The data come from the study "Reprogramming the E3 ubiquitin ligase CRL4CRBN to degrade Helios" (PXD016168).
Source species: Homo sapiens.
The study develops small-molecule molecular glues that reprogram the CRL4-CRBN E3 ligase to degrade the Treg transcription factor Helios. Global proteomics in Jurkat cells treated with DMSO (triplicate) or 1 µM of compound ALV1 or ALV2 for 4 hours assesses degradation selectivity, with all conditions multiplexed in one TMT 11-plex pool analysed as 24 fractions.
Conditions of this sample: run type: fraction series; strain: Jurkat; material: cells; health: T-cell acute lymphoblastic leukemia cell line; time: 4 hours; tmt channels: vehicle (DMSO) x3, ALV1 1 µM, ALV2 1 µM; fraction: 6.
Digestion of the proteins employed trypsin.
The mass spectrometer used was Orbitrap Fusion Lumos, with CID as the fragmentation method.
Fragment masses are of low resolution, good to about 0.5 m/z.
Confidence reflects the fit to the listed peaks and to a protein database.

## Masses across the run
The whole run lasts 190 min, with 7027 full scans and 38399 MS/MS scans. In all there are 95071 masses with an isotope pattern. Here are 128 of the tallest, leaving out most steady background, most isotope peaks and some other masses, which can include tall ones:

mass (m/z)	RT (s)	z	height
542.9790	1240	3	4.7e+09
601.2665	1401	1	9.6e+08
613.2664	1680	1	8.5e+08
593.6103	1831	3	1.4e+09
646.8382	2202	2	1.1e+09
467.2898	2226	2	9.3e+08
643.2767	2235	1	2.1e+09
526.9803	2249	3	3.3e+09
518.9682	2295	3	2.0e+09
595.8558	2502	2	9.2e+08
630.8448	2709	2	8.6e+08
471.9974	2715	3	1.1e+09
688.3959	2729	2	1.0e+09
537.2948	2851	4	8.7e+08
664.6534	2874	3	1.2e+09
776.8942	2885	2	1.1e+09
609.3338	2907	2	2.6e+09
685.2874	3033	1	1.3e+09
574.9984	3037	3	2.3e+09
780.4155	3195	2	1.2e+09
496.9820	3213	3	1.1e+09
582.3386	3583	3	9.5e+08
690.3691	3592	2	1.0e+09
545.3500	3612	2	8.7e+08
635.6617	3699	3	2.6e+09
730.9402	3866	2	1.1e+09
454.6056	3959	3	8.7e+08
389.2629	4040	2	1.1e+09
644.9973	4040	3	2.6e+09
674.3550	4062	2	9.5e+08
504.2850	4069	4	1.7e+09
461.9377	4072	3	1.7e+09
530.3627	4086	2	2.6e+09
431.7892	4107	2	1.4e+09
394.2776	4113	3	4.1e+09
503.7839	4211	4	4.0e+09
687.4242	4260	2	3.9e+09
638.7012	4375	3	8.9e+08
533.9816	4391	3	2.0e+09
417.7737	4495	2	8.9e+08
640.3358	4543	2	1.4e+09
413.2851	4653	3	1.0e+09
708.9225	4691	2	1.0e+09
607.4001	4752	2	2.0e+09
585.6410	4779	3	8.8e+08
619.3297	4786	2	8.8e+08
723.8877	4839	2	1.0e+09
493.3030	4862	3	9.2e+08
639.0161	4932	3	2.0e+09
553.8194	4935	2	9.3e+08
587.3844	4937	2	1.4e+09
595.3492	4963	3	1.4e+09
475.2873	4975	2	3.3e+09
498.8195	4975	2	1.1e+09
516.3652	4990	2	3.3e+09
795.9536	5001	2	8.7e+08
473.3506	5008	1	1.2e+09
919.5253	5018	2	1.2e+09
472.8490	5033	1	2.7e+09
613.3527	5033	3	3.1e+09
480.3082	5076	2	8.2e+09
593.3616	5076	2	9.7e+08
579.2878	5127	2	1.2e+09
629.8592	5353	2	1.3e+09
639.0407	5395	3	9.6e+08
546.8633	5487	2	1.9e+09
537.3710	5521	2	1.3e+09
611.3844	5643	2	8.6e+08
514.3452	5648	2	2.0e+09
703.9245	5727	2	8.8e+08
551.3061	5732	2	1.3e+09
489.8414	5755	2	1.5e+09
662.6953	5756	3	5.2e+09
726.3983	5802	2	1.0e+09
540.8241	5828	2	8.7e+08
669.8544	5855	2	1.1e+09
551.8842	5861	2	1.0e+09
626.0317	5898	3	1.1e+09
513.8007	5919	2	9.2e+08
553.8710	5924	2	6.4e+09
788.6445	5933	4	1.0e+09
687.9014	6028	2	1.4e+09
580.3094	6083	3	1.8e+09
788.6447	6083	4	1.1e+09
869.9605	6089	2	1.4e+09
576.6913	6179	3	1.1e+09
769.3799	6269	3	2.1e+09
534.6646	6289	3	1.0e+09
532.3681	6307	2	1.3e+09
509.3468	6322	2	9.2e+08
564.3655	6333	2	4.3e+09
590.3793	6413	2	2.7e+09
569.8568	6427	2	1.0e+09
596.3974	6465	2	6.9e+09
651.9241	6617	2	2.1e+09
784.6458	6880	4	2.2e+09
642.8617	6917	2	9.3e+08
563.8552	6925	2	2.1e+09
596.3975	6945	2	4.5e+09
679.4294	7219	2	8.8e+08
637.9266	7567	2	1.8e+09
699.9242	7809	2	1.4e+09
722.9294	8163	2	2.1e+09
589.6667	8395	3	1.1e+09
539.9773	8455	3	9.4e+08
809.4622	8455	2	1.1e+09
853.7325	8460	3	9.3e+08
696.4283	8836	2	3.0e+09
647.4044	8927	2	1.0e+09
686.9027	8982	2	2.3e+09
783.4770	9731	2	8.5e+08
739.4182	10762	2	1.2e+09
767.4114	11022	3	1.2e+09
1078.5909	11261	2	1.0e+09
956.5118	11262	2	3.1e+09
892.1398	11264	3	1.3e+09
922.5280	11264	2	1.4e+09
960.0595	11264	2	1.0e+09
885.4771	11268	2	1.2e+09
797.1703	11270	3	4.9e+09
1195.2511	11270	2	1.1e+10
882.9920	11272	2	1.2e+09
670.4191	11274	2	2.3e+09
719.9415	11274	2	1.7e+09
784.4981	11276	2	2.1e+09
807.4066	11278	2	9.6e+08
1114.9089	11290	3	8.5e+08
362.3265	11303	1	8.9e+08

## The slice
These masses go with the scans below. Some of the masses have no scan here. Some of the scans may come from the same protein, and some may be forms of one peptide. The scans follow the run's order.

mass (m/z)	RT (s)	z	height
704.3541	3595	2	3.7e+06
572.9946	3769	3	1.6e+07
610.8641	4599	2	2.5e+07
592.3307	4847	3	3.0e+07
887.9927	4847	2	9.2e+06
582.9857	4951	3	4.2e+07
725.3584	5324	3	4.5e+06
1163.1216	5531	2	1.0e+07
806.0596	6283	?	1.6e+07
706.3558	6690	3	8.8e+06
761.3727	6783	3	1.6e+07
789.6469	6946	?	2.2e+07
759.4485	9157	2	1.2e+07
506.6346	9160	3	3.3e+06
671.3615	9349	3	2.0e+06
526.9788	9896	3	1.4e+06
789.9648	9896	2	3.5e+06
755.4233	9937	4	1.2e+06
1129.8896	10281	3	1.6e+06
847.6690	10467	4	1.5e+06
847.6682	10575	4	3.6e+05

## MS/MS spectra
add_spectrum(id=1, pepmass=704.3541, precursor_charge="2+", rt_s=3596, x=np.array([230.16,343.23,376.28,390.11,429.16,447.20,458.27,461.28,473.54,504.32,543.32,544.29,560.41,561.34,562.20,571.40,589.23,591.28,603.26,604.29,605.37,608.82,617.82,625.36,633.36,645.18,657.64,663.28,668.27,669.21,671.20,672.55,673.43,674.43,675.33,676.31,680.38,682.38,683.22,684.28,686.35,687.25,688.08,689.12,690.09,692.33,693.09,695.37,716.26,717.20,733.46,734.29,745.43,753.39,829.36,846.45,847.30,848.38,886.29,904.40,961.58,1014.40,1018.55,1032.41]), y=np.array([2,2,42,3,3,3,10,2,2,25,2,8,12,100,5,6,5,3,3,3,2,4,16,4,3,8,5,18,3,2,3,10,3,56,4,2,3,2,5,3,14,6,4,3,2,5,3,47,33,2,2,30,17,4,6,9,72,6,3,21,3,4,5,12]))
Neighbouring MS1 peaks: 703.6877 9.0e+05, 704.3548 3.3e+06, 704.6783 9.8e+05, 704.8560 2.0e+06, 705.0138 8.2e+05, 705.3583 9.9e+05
Peaks accounted for: 376.28: y1; 504.32: y2; 561.34: y3; 674.43: y4; 745.43: y5; 846.45: y6; 961.58: y7; 1018.55: y8; 560.41: y9(2+); 617.82: y10(2+); 390.11: b3; 447.20: b4; 562.20: b5; 663.28: b6; 734.29: b7; 847.30: b8; 904.40: b9; 1032.41: b10; 543.32: y3-H2O; 544.29: y3-NH3; 429.16: b4-H2O; 645.18: b6-H2O; 716.26: b7-H2O; 829.36: b8-H2O; 886.29: b9-H2O; 1014.40: b10-H2O; 695.37: p-H2O(2+); 675.33: y4+i; 717.20: b7-H2O+i; 848.38: b8+i
Sequence: (+42.01)-MDTGDTALGQK(+229.16)
Probability correct: 0.99

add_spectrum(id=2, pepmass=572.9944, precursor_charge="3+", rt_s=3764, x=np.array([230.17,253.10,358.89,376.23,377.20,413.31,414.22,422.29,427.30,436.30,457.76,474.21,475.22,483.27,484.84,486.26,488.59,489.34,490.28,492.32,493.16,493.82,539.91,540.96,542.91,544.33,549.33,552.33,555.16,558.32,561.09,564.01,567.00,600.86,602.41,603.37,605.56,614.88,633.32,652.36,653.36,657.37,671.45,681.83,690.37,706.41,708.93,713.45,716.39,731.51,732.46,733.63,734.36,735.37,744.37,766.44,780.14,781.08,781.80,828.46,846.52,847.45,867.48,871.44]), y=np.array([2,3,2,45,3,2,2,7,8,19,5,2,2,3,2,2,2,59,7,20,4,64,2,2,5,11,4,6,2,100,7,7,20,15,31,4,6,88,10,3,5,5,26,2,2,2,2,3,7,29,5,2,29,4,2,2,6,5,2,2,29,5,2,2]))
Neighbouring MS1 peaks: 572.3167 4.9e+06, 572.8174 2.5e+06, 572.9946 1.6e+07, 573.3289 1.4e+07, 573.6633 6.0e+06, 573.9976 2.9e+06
Peaks accounted for: 376.23: y1; 489.34: y2; 602.41: y3; 731.51: y4; 846.52: y5; 492.32: y6(2+); 542.91: y7(2+); 708.93: y11(2+); 486.26: b4; 633.32: b5; 734.36: b6; 871.44: b7; 436.30: b7(2+); 493.82: b8(2+); 558.32: b9(2+); 614.88: b10(2+); 671.45: b11(2+); 713.45: y4-H2O; 828.46: y5-H2O; 716.39: b6-H2O; 567.00: p-H2O(3+); 377.20: y1+i; 490.28: y2+i; 603.37: y3+i; 732.46: y4+i; 735.37: b6+i; 847.45: y5+i
Sequence: (+229.16)-AAGGFTHDELLK(+229.16)
Probability correct: 0.99

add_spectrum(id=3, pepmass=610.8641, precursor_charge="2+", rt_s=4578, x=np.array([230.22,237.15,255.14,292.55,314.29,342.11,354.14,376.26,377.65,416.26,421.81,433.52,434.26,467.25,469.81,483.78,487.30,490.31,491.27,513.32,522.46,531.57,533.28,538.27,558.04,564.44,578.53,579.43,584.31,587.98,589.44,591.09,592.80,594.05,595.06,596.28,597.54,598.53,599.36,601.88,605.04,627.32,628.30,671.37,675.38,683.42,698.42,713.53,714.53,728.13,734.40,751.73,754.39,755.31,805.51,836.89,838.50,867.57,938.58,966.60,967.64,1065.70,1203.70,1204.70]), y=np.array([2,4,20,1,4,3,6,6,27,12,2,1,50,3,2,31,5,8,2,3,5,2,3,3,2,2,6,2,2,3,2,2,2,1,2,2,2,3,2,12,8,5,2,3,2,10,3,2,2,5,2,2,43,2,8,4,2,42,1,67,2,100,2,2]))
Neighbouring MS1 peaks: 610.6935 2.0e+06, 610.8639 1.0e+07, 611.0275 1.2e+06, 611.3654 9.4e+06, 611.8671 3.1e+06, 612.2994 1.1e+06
Peaks accounted for: 255.14: y2; 354.14: y3; 467.25: y4; 538.27: y5; 805.51: y8; 416.26: b2; 487.30: b3; 584.31: b4; 683.42: b5; 754.39: b6; 867.57: b7; 966.60: b8; 1065.70: b9; 237.15: y2-H2O; 601.88: p-H2O(2+); 755.31: b6+i; 967.64: b8+i
Sequence: (+229.16)-ADAPVALVVH
Probability correct: 0.99

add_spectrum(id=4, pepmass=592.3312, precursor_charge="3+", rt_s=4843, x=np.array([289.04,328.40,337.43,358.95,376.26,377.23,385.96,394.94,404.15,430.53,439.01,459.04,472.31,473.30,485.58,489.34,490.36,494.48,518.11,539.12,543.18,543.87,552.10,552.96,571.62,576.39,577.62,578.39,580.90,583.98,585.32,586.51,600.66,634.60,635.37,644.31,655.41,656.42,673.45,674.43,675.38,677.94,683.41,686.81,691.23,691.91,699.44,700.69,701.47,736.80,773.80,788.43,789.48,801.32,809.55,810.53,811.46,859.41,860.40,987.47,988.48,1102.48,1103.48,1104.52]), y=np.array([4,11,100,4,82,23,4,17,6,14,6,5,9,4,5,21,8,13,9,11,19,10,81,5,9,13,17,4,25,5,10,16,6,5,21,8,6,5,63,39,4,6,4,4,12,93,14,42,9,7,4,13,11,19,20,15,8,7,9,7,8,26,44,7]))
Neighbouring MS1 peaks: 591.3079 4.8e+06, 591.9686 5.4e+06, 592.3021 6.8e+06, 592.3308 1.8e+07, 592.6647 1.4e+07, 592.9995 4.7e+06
Peaks accounted for: 376.26: y1; 489.34: y2; 576.39: y3; 673.45: y4; 337.43: y4(2+); 788.43: y5; 394.94: y5(2+); 459.04: y6(2+); 539.12: y7(2+); 472.31: b2; 585.32: b3; 699.44: b4; 859.41: b5; 430.53: b5(2+); 987.47: b6; 494.48: b6(2+); 1102.48: b7; 552.10: b7(2+); 700.69: b10(2+); 655.41: y4-H2O; 586.51: p-H2O(3+); 377.23: y1+i; 473.30: b2+i; 490.36: y2+i
Sequence: (+229.16)-LEINC(+57.02)QDPSIK(+229.16)
Probability correct: 0.99

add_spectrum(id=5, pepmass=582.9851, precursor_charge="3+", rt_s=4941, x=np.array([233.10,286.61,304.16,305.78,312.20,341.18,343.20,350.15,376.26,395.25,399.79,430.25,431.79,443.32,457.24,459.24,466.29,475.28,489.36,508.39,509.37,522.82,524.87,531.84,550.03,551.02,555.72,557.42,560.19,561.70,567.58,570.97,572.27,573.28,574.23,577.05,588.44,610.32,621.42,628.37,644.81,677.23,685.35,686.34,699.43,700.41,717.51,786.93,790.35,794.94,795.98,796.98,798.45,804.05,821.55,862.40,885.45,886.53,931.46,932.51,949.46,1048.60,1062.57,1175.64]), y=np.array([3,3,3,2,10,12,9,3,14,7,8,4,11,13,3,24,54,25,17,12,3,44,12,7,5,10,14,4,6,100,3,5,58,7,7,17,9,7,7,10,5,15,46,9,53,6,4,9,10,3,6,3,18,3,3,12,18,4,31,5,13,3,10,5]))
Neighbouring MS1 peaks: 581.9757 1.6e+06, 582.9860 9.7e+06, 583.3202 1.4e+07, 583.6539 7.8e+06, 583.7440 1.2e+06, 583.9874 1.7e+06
Peaks accounted for: 312.20: y2; 459.24: y3; 572.27: y4; 286.61: y4(2+); 685.35: y5; 343.20: y5(2+); 798.45: y6; 399.79: y6(2+); 885.45: y7; 443.32: y7(2+); 1048.60: y8; 524.87: y8(2+); 560.19: y9(2+); 430.25: b2; 628.37: b4; 699.43: b5; 862.40: b6; 431.79: b6(2+); 949.46: b7; 475.28: b7(2+); 1062.57: b8; 531.84: b8(2+); 1175.64: b9; 588.44: b9(2+); 644.81: b10(2+); 786.93: b12(2+); 610.32: b4-H2O; 931.46: b7-H2O; 466.29: b7-H2O(2+); 522.82: b8-H2O(2+); 577.05: p-H2O(3+); 573.28: y4+i; 686.34: y5+i; 700.41: b5+i; 886.53: y7+i; 932.51: b7-H2O+i
Sequence: (+229.16)-EAPTAYSLLIM(+15.99)HR
Probability correct: 0.99

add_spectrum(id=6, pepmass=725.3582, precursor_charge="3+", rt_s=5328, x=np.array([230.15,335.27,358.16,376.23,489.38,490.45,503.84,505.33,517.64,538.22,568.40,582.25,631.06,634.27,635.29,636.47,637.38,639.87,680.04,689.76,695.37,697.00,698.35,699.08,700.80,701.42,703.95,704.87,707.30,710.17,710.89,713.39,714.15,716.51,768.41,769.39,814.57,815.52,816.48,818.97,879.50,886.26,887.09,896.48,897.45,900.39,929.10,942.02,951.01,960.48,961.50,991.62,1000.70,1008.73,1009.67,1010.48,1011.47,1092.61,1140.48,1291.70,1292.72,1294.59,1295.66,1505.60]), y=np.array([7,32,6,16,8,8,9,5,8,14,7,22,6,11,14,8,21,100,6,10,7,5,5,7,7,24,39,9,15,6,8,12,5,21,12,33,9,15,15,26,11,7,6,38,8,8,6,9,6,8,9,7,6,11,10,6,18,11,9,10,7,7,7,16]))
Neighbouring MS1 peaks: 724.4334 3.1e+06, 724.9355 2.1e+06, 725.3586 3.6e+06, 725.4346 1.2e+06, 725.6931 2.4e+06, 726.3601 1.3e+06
Peaks accounted for: 538.22: y4; 637.38: y5; 768.41: y6; 896.48: y7; 1011.47: y8; 1140.48: y9; 1505.60: y12; 335.27: b4(2+); 517.64: b7(2+); 582.25: b8(2+); 639.87: b9(2+); 703.95: b10(2+); 769.39: b11(2+); 818.97: b12(2+); 900.39: b13(2+); 951.01: b14(2+); 1000.70: b15(2+); 358.16: y3-NH3; 879.50: y7-NH3; 635.29: y10-H2O(2+); 700.80: y11-H2O(2+); 942.02: b14-H2O(2+); 991.62: b15-H2O(2+); 897.45: y7+i
Sequence: (+229.16)-ARPDSMFEDQMVYTVR
Probability correct: 0.99

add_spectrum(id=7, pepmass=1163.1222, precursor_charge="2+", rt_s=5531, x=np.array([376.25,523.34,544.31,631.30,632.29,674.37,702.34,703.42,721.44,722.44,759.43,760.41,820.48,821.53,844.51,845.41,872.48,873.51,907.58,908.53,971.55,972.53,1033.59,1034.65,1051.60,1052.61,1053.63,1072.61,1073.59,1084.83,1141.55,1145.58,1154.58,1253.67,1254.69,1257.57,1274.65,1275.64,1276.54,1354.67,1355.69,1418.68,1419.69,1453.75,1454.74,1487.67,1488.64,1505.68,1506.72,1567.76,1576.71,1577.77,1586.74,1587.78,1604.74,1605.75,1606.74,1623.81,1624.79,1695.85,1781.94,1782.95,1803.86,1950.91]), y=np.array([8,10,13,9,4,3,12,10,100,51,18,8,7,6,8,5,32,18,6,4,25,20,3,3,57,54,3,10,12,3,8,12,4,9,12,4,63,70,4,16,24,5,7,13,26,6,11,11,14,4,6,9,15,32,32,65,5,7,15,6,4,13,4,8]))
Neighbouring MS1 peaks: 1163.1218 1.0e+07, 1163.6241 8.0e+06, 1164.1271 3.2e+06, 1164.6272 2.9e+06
Peaks accounted for: 376.25: y1; 523.34: y2; 721.44: y4; 820.48: y5; 907.58: y6; 1051.60: y8; 1253.67: y10; 1354.67: y11; 1453.75: y12; 1623.81: y14; 1781.94: y16; 544.31: b3; 631.30: b4; 702.34: b5; 759.43: b6; 872.48: b7; 971.55: b8; 1072.61: b9; 1274.65: b11; 1418.68: b13; 1505.68: b14; 1604.74: b15; 1033.59: y8-H2O; 1141.55: b10-H2O; 1257.57: b11-NH3; 1487.67: b14-H2O; 1488.64: b14-NH3; 1586.74: b15-H2O; 1587.78: b15-NH3; 674.37: a5; 844.51: a7; 1576.71: a15; 632.29: b4+i; 722.44: y4+i; 760.41: b6+i; 873.51: b7+i; 908.53: y6+i; 972.53: b8+i
Sequence: (+229.16)-GQESAGIVTSDGSSVPTFK(+229.16)
Probability correct: 0.99

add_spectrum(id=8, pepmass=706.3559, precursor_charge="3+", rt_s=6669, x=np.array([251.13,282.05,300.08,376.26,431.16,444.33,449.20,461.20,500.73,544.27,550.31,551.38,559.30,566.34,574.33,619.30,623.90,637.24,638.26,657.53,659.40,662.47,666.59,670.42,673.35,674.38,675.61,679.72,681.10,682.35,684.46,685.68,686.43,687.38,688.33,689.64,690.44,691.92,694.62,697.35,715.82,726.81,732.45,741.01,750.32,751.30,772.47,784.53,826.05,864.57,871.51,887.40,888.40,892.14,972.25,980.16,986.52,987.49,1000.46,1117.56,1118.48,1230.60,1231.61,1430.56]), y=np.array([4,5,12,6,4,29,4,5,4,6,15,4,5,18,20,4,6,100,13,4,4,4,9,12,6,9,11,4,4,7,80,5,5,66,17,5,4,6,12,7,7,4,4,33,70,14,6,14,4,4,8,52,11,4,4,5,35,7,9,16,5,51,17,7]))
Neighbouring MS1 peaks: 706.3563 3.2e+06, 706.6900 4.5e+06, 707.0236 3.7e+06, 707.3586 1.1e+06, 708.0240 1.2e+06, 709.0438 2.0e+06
Peaks accounted for: 449.20: y3; 550.31: y4; 637.24: y5; 750.32: y6; 887.40: y7; 444.33: y7(2+); 1000.46: y8; 500.73: y8(2+); 566.34: y9(2+); 623.90: y10(2+); 1430.56: y12; 715.82: y12(2+); 772.47: y13(2+); 864.57: y15(2+); 461.20: b2; 574.33: b3; 687.38: b4; 871.51: b6; 986.52: b7; 1117.56: b8; 559.30: b8(2+); 1230.60: b9; 684.46: b10(2+); 741.01: b11(2+); 892.14: b14(2+); 431.16: y3-H2O; 619.30: y5-H2O; 670.42: b4-NH3; 675.61: b10-H2O(2+); 826.05: b13-H2O(2+); 659.40: a4; 784.53: b5 or b12(2+); 551.38: y4+i; 638.26: y5+i; 688.33: b4+i; 751.30: y6+i; 888.40: y7+i; 987.49: b7+i; 1118.48: b8+i; 1231.61: b9+i
Sequence: (+229.16)-C(+57.02)AIIPSDMLHISTNC(+57.02)R
Probability correct: 0.99

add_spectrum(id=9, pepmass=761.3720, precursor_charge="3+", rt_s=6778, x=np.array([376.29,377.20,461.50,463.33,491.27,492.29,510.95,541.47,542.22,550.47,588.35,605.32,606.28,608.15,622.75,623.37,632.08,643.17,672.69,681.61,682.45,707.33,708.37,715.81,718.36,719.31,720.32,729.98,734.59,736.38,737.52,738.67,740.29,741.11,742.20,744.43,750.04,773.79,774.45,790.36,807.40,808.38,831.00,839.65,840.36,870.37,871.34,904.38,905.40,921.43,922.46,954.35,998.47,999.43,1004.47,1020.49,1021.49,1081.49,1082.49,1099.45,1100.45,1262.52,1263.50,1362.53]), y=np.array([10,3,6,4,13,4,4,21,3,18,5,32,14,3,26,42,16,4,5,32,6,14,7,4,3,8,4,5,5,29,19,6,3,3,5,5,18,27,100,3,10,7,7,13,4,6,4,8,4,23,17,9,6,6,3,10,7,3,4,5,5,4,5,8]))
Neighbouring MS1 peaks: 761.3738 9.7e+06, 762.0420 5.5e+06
Peaks accounted for: 376.29: y1; 491.27: y2; 605.32: y3; 736.38: y4; 807.40: y5; 921.43: y6; 1020.49: y7; 510.95: y7(2+); 608.15: b3; 707.33: b4; 870.37: b5; 998.47: b6; 1099.45: b7; 550.47: b7(2+); 1262.52: b8; 632.08: b8(2+); 681.61: b9(2+); 773.79: b11(2+); 839.65: b12(2+); 954.35: b14(2+); 588.35: y3-NH3; 718.36: y4-H2O; 719.31: y4-NH3; 790.36: y5-NH3; 904.38: y6-NH3; 1081.49: b7-H2O; 1082.49: b7-NH3; 541.47: b7-H2O(2+); 622.75: b8-H2O(2+); 377.20: y1+i; 492.29: y2+i; 606.28: y3+i; 708.37: b4+i; 720.32: y4-NH3+i; 871.34: b5+i; 905.40: y6-NH3+i; 922.46: y6+i; 1021.49: y7+i
Sequence: (+229.16)-C(+57.02)M(+15.99)AVYQTYVNAMNDK(+229.16)
Probability correct: 0.99

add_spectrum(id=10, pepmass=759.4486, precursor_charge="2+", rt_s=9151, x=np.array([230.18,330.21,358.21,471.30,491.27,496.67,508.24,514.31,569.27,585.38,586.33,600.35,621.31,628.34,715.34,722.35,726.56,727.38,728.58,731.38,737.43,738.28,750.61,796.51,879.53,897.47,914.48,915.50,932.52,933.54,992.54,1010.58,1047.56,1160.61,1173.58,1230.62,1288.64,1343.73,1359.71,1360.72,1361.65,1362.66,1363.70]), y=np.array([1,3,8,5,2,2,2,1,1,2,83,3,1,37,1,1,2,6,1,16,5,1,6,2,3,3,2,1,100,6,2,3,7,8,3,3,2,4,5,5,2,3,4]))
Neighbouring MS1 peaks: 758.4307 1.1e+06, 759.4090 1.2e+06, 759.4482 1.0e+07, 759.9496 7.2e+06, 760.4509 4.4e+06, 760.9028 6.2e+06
Peaks accounted for: 508.24: y4; 932.52: y8; 1047.56: y9; 1160.61: y10; 358.21: b1; 471.30: b2; 586.33: b3; 796.51: b5; 897.47: b6; 1010.58: b7; 1173.58: b8; 1230.62: b9; 1343.73: b10; 491.27: y4-NH3; 914.48: y8-H2O; 569.27: b3-NH3; 879.53: b6-H2O; 992.54: b7-H2O; 330.21: a1; 750.61: p-H2O(2+); 933.54: y8+i
Sequence: (+229.16)-QLDPLTIYGIR
Probability correct: 0.99

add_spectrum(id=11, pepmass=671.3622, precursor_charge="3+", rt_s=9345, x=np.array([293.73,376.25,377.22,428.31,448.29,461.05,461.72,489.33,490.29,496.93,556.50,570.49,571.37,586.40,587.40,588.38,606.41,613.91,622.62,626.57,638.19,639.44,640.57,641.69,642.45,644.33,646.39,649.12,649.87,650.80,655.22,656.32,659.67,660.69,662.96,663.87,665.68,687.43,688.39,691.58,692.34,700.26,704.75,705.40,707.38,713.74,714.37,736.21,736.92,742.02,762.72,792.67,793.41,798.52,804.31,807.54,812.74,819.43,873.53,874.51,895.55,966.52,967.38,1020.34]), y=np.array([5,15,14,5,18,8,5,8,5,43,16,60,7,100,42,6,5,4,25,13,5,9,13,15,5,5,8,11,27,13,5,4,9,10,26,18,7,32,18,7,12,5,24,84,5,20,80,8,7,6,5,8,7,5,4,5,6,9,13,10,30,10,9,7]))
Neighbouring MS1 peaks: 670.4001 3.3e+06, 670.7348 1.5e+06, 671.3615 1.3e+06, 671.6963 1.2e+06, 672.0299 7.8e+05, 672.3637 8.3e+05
Peaks accounted for: 376.25: y1; 489.33: y2; 586.40: y3; 293.73: y3(2+); 687.43: y4; 873.53: y5; 736.92: y10(2+); 655.22: b3; 496.93: b6(2+); 570.49: b7(2+); 713.74: b9(2+); 587.40: y3+i; 688.39: y4+i
Sequence: (+229.16)-FYDHEAFWTPLK(+229.16)
Probability correct: 0.99

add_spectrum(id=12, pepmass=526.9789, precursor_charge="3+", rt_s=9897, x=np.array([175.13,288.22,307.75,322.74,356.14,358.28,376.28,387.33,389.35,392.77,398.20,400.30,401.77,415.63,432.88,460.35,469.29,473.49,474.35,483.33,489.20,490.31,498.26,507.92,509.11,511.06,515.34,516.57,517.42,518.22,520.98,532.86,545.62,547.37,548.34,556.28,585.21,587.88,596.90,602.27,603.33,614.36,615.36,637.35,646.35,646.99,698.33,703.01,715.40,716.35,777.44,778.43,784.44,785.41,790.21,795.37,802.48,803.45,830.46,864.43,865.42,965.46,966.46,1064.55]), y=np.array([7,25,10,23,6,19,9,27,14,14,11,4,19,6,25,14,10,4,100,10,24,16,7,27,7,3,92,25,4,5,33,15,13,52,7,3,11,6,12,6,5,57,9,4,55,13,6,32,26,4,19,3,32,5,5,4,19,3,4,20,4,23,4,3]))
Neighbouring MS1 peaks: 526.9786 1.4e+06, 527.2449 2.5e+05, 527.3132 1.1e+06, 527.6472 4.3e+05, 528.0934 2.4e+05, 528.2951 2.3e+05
Peaks accounted for: 175.13: y1; 288.22: y2; 387.33: y3; 515.34: y4; 614.36: y5; 307.75: y5(2+); 777.44: y6; 389.35: y6(2+); 864.43: y7; 432.88: y7(2+); 646.99: y11(2+); 400.30: b2; 547.37: b3; 715.40: b5; 358.28: b5(2+); 802.48: b6; 401.77: b6(2+); 965.46: b7; 483.33: b7(2+); 1064.55: b8; 532.86: b8(2+); 596.90: b9(2+); 646.35: b10(2+); 703.01: b11(2+); 498.26: y4-NH3; 507.92: y9-H2O(2+); 784.44: b6-H2O; 392.77: b6-H2O(2+); 474.35: b7-H2O(2+); 587.88: b9-H2O(2+); 637.35: b10-H2O(2+); 520.98: p-H2O(3+); 548.34: b3+i; 615.36: y5+i; 716.35: b5+i; 778.43: y6+i; 785.41: b6-H2O+i; 803.45: b6+i; 865.42: y7+i; 966.46: b7+i
Sequence: (+229.16)-GLFPASYVQVIR
Probability correct: 0.99

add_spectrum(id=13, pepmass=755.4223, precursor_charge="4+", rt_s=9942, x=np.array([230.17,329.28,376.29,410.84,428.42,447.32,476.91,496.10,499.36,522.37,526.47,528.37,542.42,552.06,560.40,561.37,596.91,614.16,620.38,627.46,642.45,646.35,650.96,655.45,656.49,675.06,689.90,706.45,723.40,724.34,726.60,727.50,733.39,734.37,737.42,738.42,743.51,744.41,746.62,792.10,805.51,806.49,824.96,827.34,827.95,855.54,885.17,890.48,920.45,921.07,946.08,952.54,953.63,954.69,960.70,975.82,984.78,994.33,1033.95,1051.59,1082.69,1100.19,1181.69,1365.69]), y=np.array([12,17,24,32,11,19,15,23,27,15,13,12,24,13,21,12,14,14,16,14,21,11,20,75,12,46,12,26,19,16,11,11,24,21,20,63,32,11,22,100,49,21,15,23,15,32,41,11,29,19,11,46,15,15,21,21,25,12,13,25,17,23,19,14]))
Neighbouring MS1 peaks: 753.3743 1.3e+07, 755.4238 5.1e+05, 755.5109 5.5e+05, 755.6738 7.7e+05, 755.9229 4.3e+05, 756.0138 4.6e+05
Peaks accounted for: 376.29: y1; 410.84: y3(2+); 596.91: y6(2+); 675.06: y8(2+); 743.51: y9(2+); 792.10: y10(2+); 885.17: y12(2+); 920.45: y13(2+); 984.78: y14(2+); 329.28: b1; 706.45: b4; 805.51: b5; 952.54: b6; 1051.59: b7; 1365.69: b10; 1100.19: b18(2+); 855.54: b14-H2O(2+); 806.49: b5+i; 953.63: b6+i
Sequence: (+229.16)-VTFEVFVQADAPHGVAWDSK(+229.16)K(+229.16)
Probability correct: 0.99

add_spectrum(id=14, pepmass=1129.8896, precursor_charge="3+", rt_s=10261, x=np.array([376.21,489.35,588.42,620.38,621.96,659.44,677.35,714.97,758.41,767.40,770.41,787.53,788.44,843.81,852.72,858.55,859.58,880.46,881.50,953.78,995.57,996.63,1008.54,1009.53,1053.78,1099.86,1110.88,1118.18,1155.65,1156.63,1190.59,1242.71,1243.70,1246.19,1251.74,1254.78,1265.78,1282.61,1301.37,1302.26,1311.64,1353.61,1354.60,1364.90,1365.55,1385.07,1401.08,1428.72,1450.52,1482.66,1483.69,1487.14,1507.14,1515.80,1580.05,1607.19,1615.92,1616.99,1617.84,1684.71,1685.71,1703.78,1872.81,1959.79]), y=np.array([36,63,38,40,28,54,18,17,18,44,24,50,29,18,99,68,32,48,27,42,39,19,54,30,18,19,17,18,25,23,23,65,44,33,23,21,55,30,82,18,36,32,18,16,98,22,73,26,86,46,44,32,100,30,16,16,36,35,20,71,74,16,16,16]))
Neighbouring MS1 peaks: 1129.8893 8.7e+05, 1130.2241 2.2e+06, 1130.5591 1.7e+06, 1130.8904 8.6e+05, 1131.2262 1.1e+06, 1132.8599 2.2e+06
Peaks accounted for: 376.21: y1; 489.35: y2; 588.42: y3; 659.44: y4; 787.53: y5; 858.55: y6; 995.57: y7; 1155.65: y8; 1242.71: y9; 621.96: y9(2+); 1428.72: y10; 714.97: y10(2+); 1515.80: y11; 758.41: y11(2+); 1703.78: y13; 852.72: y13(2+); 953.78: y15(2+); 1053.78: y17(2+); 1110.88: y18(2+); 1190.59: y19(2+); 1254.78: y20(2+); 1385.07: y22(2+); 1487.14: y24(2+); 620.38: b4; 767.40: b5; 880.46: b6; 1008.54: b7; 1282.61: b9; 1353.61: b10; 677.35: b10(2+); 1482.66: b11; 1684.71: b13; 1872.81: b15; 1959.79: b16; 1265.78: b20(2+); 1301.37: b21(2+); 1365.55: b22(2+); 1401.08: b23(2+); 1450.52: b24(2+); 1507.14: b25(2+); 770.41: y5-NH3; 788.44: y5+i; 859.58: y6+i; 881.50: b6+i; 996.63: y7+i; 1009.53: b7+i; 1243.70: y9+i; 1354.60: b10+i; 1483.69: b11+i; 1685.71: b13+i
Sequence: (+229.16)-SVGFFLQC(+57.02)NAESDSTSWSC(+57.02)HAQAVLK(+229.16)
Probability correct: 0.99

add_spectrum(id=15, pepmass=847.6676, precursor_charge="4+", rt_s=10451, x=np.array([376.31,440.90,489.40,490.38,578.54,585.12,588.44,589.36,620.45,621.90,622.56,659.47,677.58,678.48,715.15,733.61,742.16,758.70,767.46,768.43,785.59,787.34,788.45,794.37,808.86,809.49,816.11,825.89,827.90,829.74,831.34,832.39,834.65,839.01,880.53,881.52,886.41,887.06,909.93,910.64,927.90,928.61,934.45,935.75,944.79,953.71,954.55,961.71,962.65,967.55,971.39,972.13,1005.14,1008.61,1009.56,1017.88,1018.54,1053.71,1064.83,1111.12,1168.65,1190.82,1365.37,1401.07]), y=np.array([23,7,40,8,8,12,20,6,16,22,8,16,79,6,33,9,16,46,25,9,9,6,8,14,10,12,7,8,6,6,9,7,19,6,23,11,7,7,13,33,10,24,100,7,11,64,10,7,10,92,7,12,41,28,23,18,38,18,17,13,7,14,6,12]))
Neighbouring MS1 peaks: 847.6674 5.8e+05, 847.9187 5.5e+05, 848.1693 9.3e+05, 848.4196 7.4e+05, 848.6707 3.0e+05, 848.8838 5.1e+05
Same neutral mass as scan 14, in a different charge state, but 3 min later. Recurring here: scan 14's y3, y4, y9(2+), y10(2+), y11(2+), y15(2+), y17(2+) and y19(2+).
Peaks accounted for: 376.31: y1; 489.40: y2; 588.44: y3; 659.47: y4; 578.54: y8(2+); 621.90: y9(2+); 715.15: y10(2+); 758.70: y11(2+); 808.86: y12(2+); 909.93: y14(2+); 953.71: y15(2+); 1017.88: y16(2+); 1053.71: y17(2+); 1190.82: y19(2+); 794.37: y19(3+); 620.45: b4; 767.46: b5; 880.53: b6; 440.90: b6(2+); 1008.61: b7; 1168.65: b8; 677.58: b10(2+); 785.59: b12(2+); 886.41: b14(2+); 1365.37: b22(2+); 1401.07: b23(2+); 971.39: b16-H2O(2+); 490.38: y2+i; 589.36: y3+i; 768.43: b5+i; 881.52: b6+i
Sequence: (+229.16)-SVGFFLQC(+57.02)NAESDSTSWSC(+57.02)HAQAVLK(+229.16)
Probability correct: 0.99

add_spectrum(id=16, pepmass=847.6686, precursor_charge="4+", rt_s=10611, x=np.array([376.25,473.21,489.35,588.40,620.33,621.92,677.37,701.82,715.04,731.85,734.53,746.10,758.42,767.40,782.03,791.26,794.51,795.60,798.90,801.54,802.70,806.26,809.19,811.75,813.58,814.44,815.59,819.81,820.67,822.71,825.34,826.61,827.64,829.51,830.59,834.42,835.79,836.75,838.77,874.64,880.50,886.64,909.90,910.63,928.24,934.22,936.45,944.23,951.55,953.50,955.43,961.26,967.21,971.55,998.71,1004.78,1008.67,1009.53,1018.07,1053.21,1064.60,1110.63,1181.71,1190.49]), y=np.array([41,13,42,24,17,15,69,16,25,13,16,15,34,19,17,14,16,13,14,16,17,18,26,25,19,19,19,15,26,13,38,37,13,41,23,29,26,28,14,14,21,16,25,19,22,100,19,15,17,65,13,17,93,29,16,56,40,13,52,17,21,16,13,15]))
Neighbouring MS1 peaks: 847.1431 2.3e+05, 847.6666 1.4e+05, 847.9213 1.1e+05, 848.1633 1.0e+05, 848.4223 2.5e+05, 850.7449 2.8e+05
Same neutral mass as scan 14, in a different charge state, but 6 min later. Shared peaks include that scan's y1, y2, y3, y10(2+), y11(2+), y15(2+), y18(2+) and y19(2+).
Peaks accounted for: 376.25: y1; 489.35: y2; 588.40: y3; 715.04: y10(2+); 758.42: y11(2+); 909.90: y14(2+); 953.50: y15(2+); 1018.07: y16(2+); 1110.63: y18(2+); 1190.49: y19(2+); 874.64: y21(3+); 473.21: b3; 620.33: b4; 767.40: b5; 880.50: b6; 1008.67: b7; 886.64: b14(2+); 1009.53: b7+i
Sequence: (+229.16)-SVGFFLQC(+57.02)NAESDSTSWSC(+57.02)HAQAVLK(+229.16)
Probability correct: 0.99

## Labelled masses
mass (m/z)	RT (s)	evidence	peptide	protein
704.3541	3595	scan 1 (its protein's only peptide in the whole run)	(+42.01)-MDTGDTALGQK(+229.16)	HIVEP2 (rests on one peptide)
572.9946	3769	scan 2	(+229.16)-AAGGFTHDELLK(+229.16)	RRP1
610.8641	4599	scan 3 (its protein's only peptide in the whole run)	(+229.16)-ADAPVALVVH	ELAC2 (rests on one peptide)
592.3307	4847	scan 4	(+229.16)-LEINC(+57.02)QDPSIK(+229.16)	BANP
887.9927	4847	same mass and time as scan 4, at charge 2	(+229.16)-LEINC(+57.02)QDPSIK(+229.16)	BANP
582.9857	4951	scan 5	(+229.16)-EAPTAYSLLIM(+15.99)HR	PPAT
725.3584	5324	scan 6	(+229.16)-ARPDSMFEDQMVYTVR	PPAT
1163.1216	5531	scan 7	(+229.16)-GQESAGIVTSDGSSVPTFK(+229.16)	PPAT
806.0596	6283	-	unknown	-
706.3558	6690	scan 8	(+229.16)-C(+57.02)AIIPSDMLHISTNC(+57.02)R	BANP
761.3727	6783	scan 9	(+229.16)-C(+57.02)M(+15.99)AVYQTYVNAMNDK(+229.16)	CPSF3
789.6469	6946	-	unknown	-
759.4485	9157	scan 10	(+229.16)-QLDPLTIYGIR	BANP
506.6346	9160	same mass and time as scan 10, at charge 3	(+229.16)-QLDPLTIYGIR	BANP
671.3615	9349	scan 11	(+229.16)-FYDHEAFWTPLK(+229.16)	C2CD3
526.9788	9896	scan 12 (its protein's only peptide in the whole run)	(+229.16)-GLFPASYVQVIR	SNX18 (rests on one peptide)
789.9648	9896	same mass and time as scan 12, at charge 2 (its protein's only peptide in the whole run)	(+229.16)-GLFPASYVQVIR	SNX18 (rests on one peptide)
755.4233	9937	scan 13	(+229.16)-VTFEVFVQADAPHGVAWDSK(+229.16)K(+229.16)	USP7
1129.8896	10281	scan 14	(+229.16)-SVGFFLQC(+57.02)NAESDSTSWSC(+57.02)HAQAVLK(+229.16)	USP7
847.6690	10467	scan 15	(+229.16)-SVGFFLQC(+57.02)NAESDSTSWSC(+57.02)HAQAVLK(+229.16)	USP7
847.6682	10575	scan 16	(+229.16)-SVGFFLQC(+57.02)NAESDSTSWSC(+57.02)HAQAVLK(+229.16)	USP7

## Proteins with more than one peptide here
- Scans 4, 8 and 10: 3 peptides of Protein BANP (BANP, Q8N9N5). These scans cover residues 44-54, 231-246 and 280-290 of its 519 residues.
- Scans 5, 6 and 7: 3 peptides of Amidophosphoribosyltransferase (PPAT, Q06203). These scans cover residues 44-62, 179-191 and 288-303 of its 517 residues.
- Scans 13, 14, 15 and 16: 2 peptides of Ubiquitin carboxyl-terminal hydrolase 7 (USP7, Q93009). These scans cover residues 114-139 and 189-209 of its 1102 residues.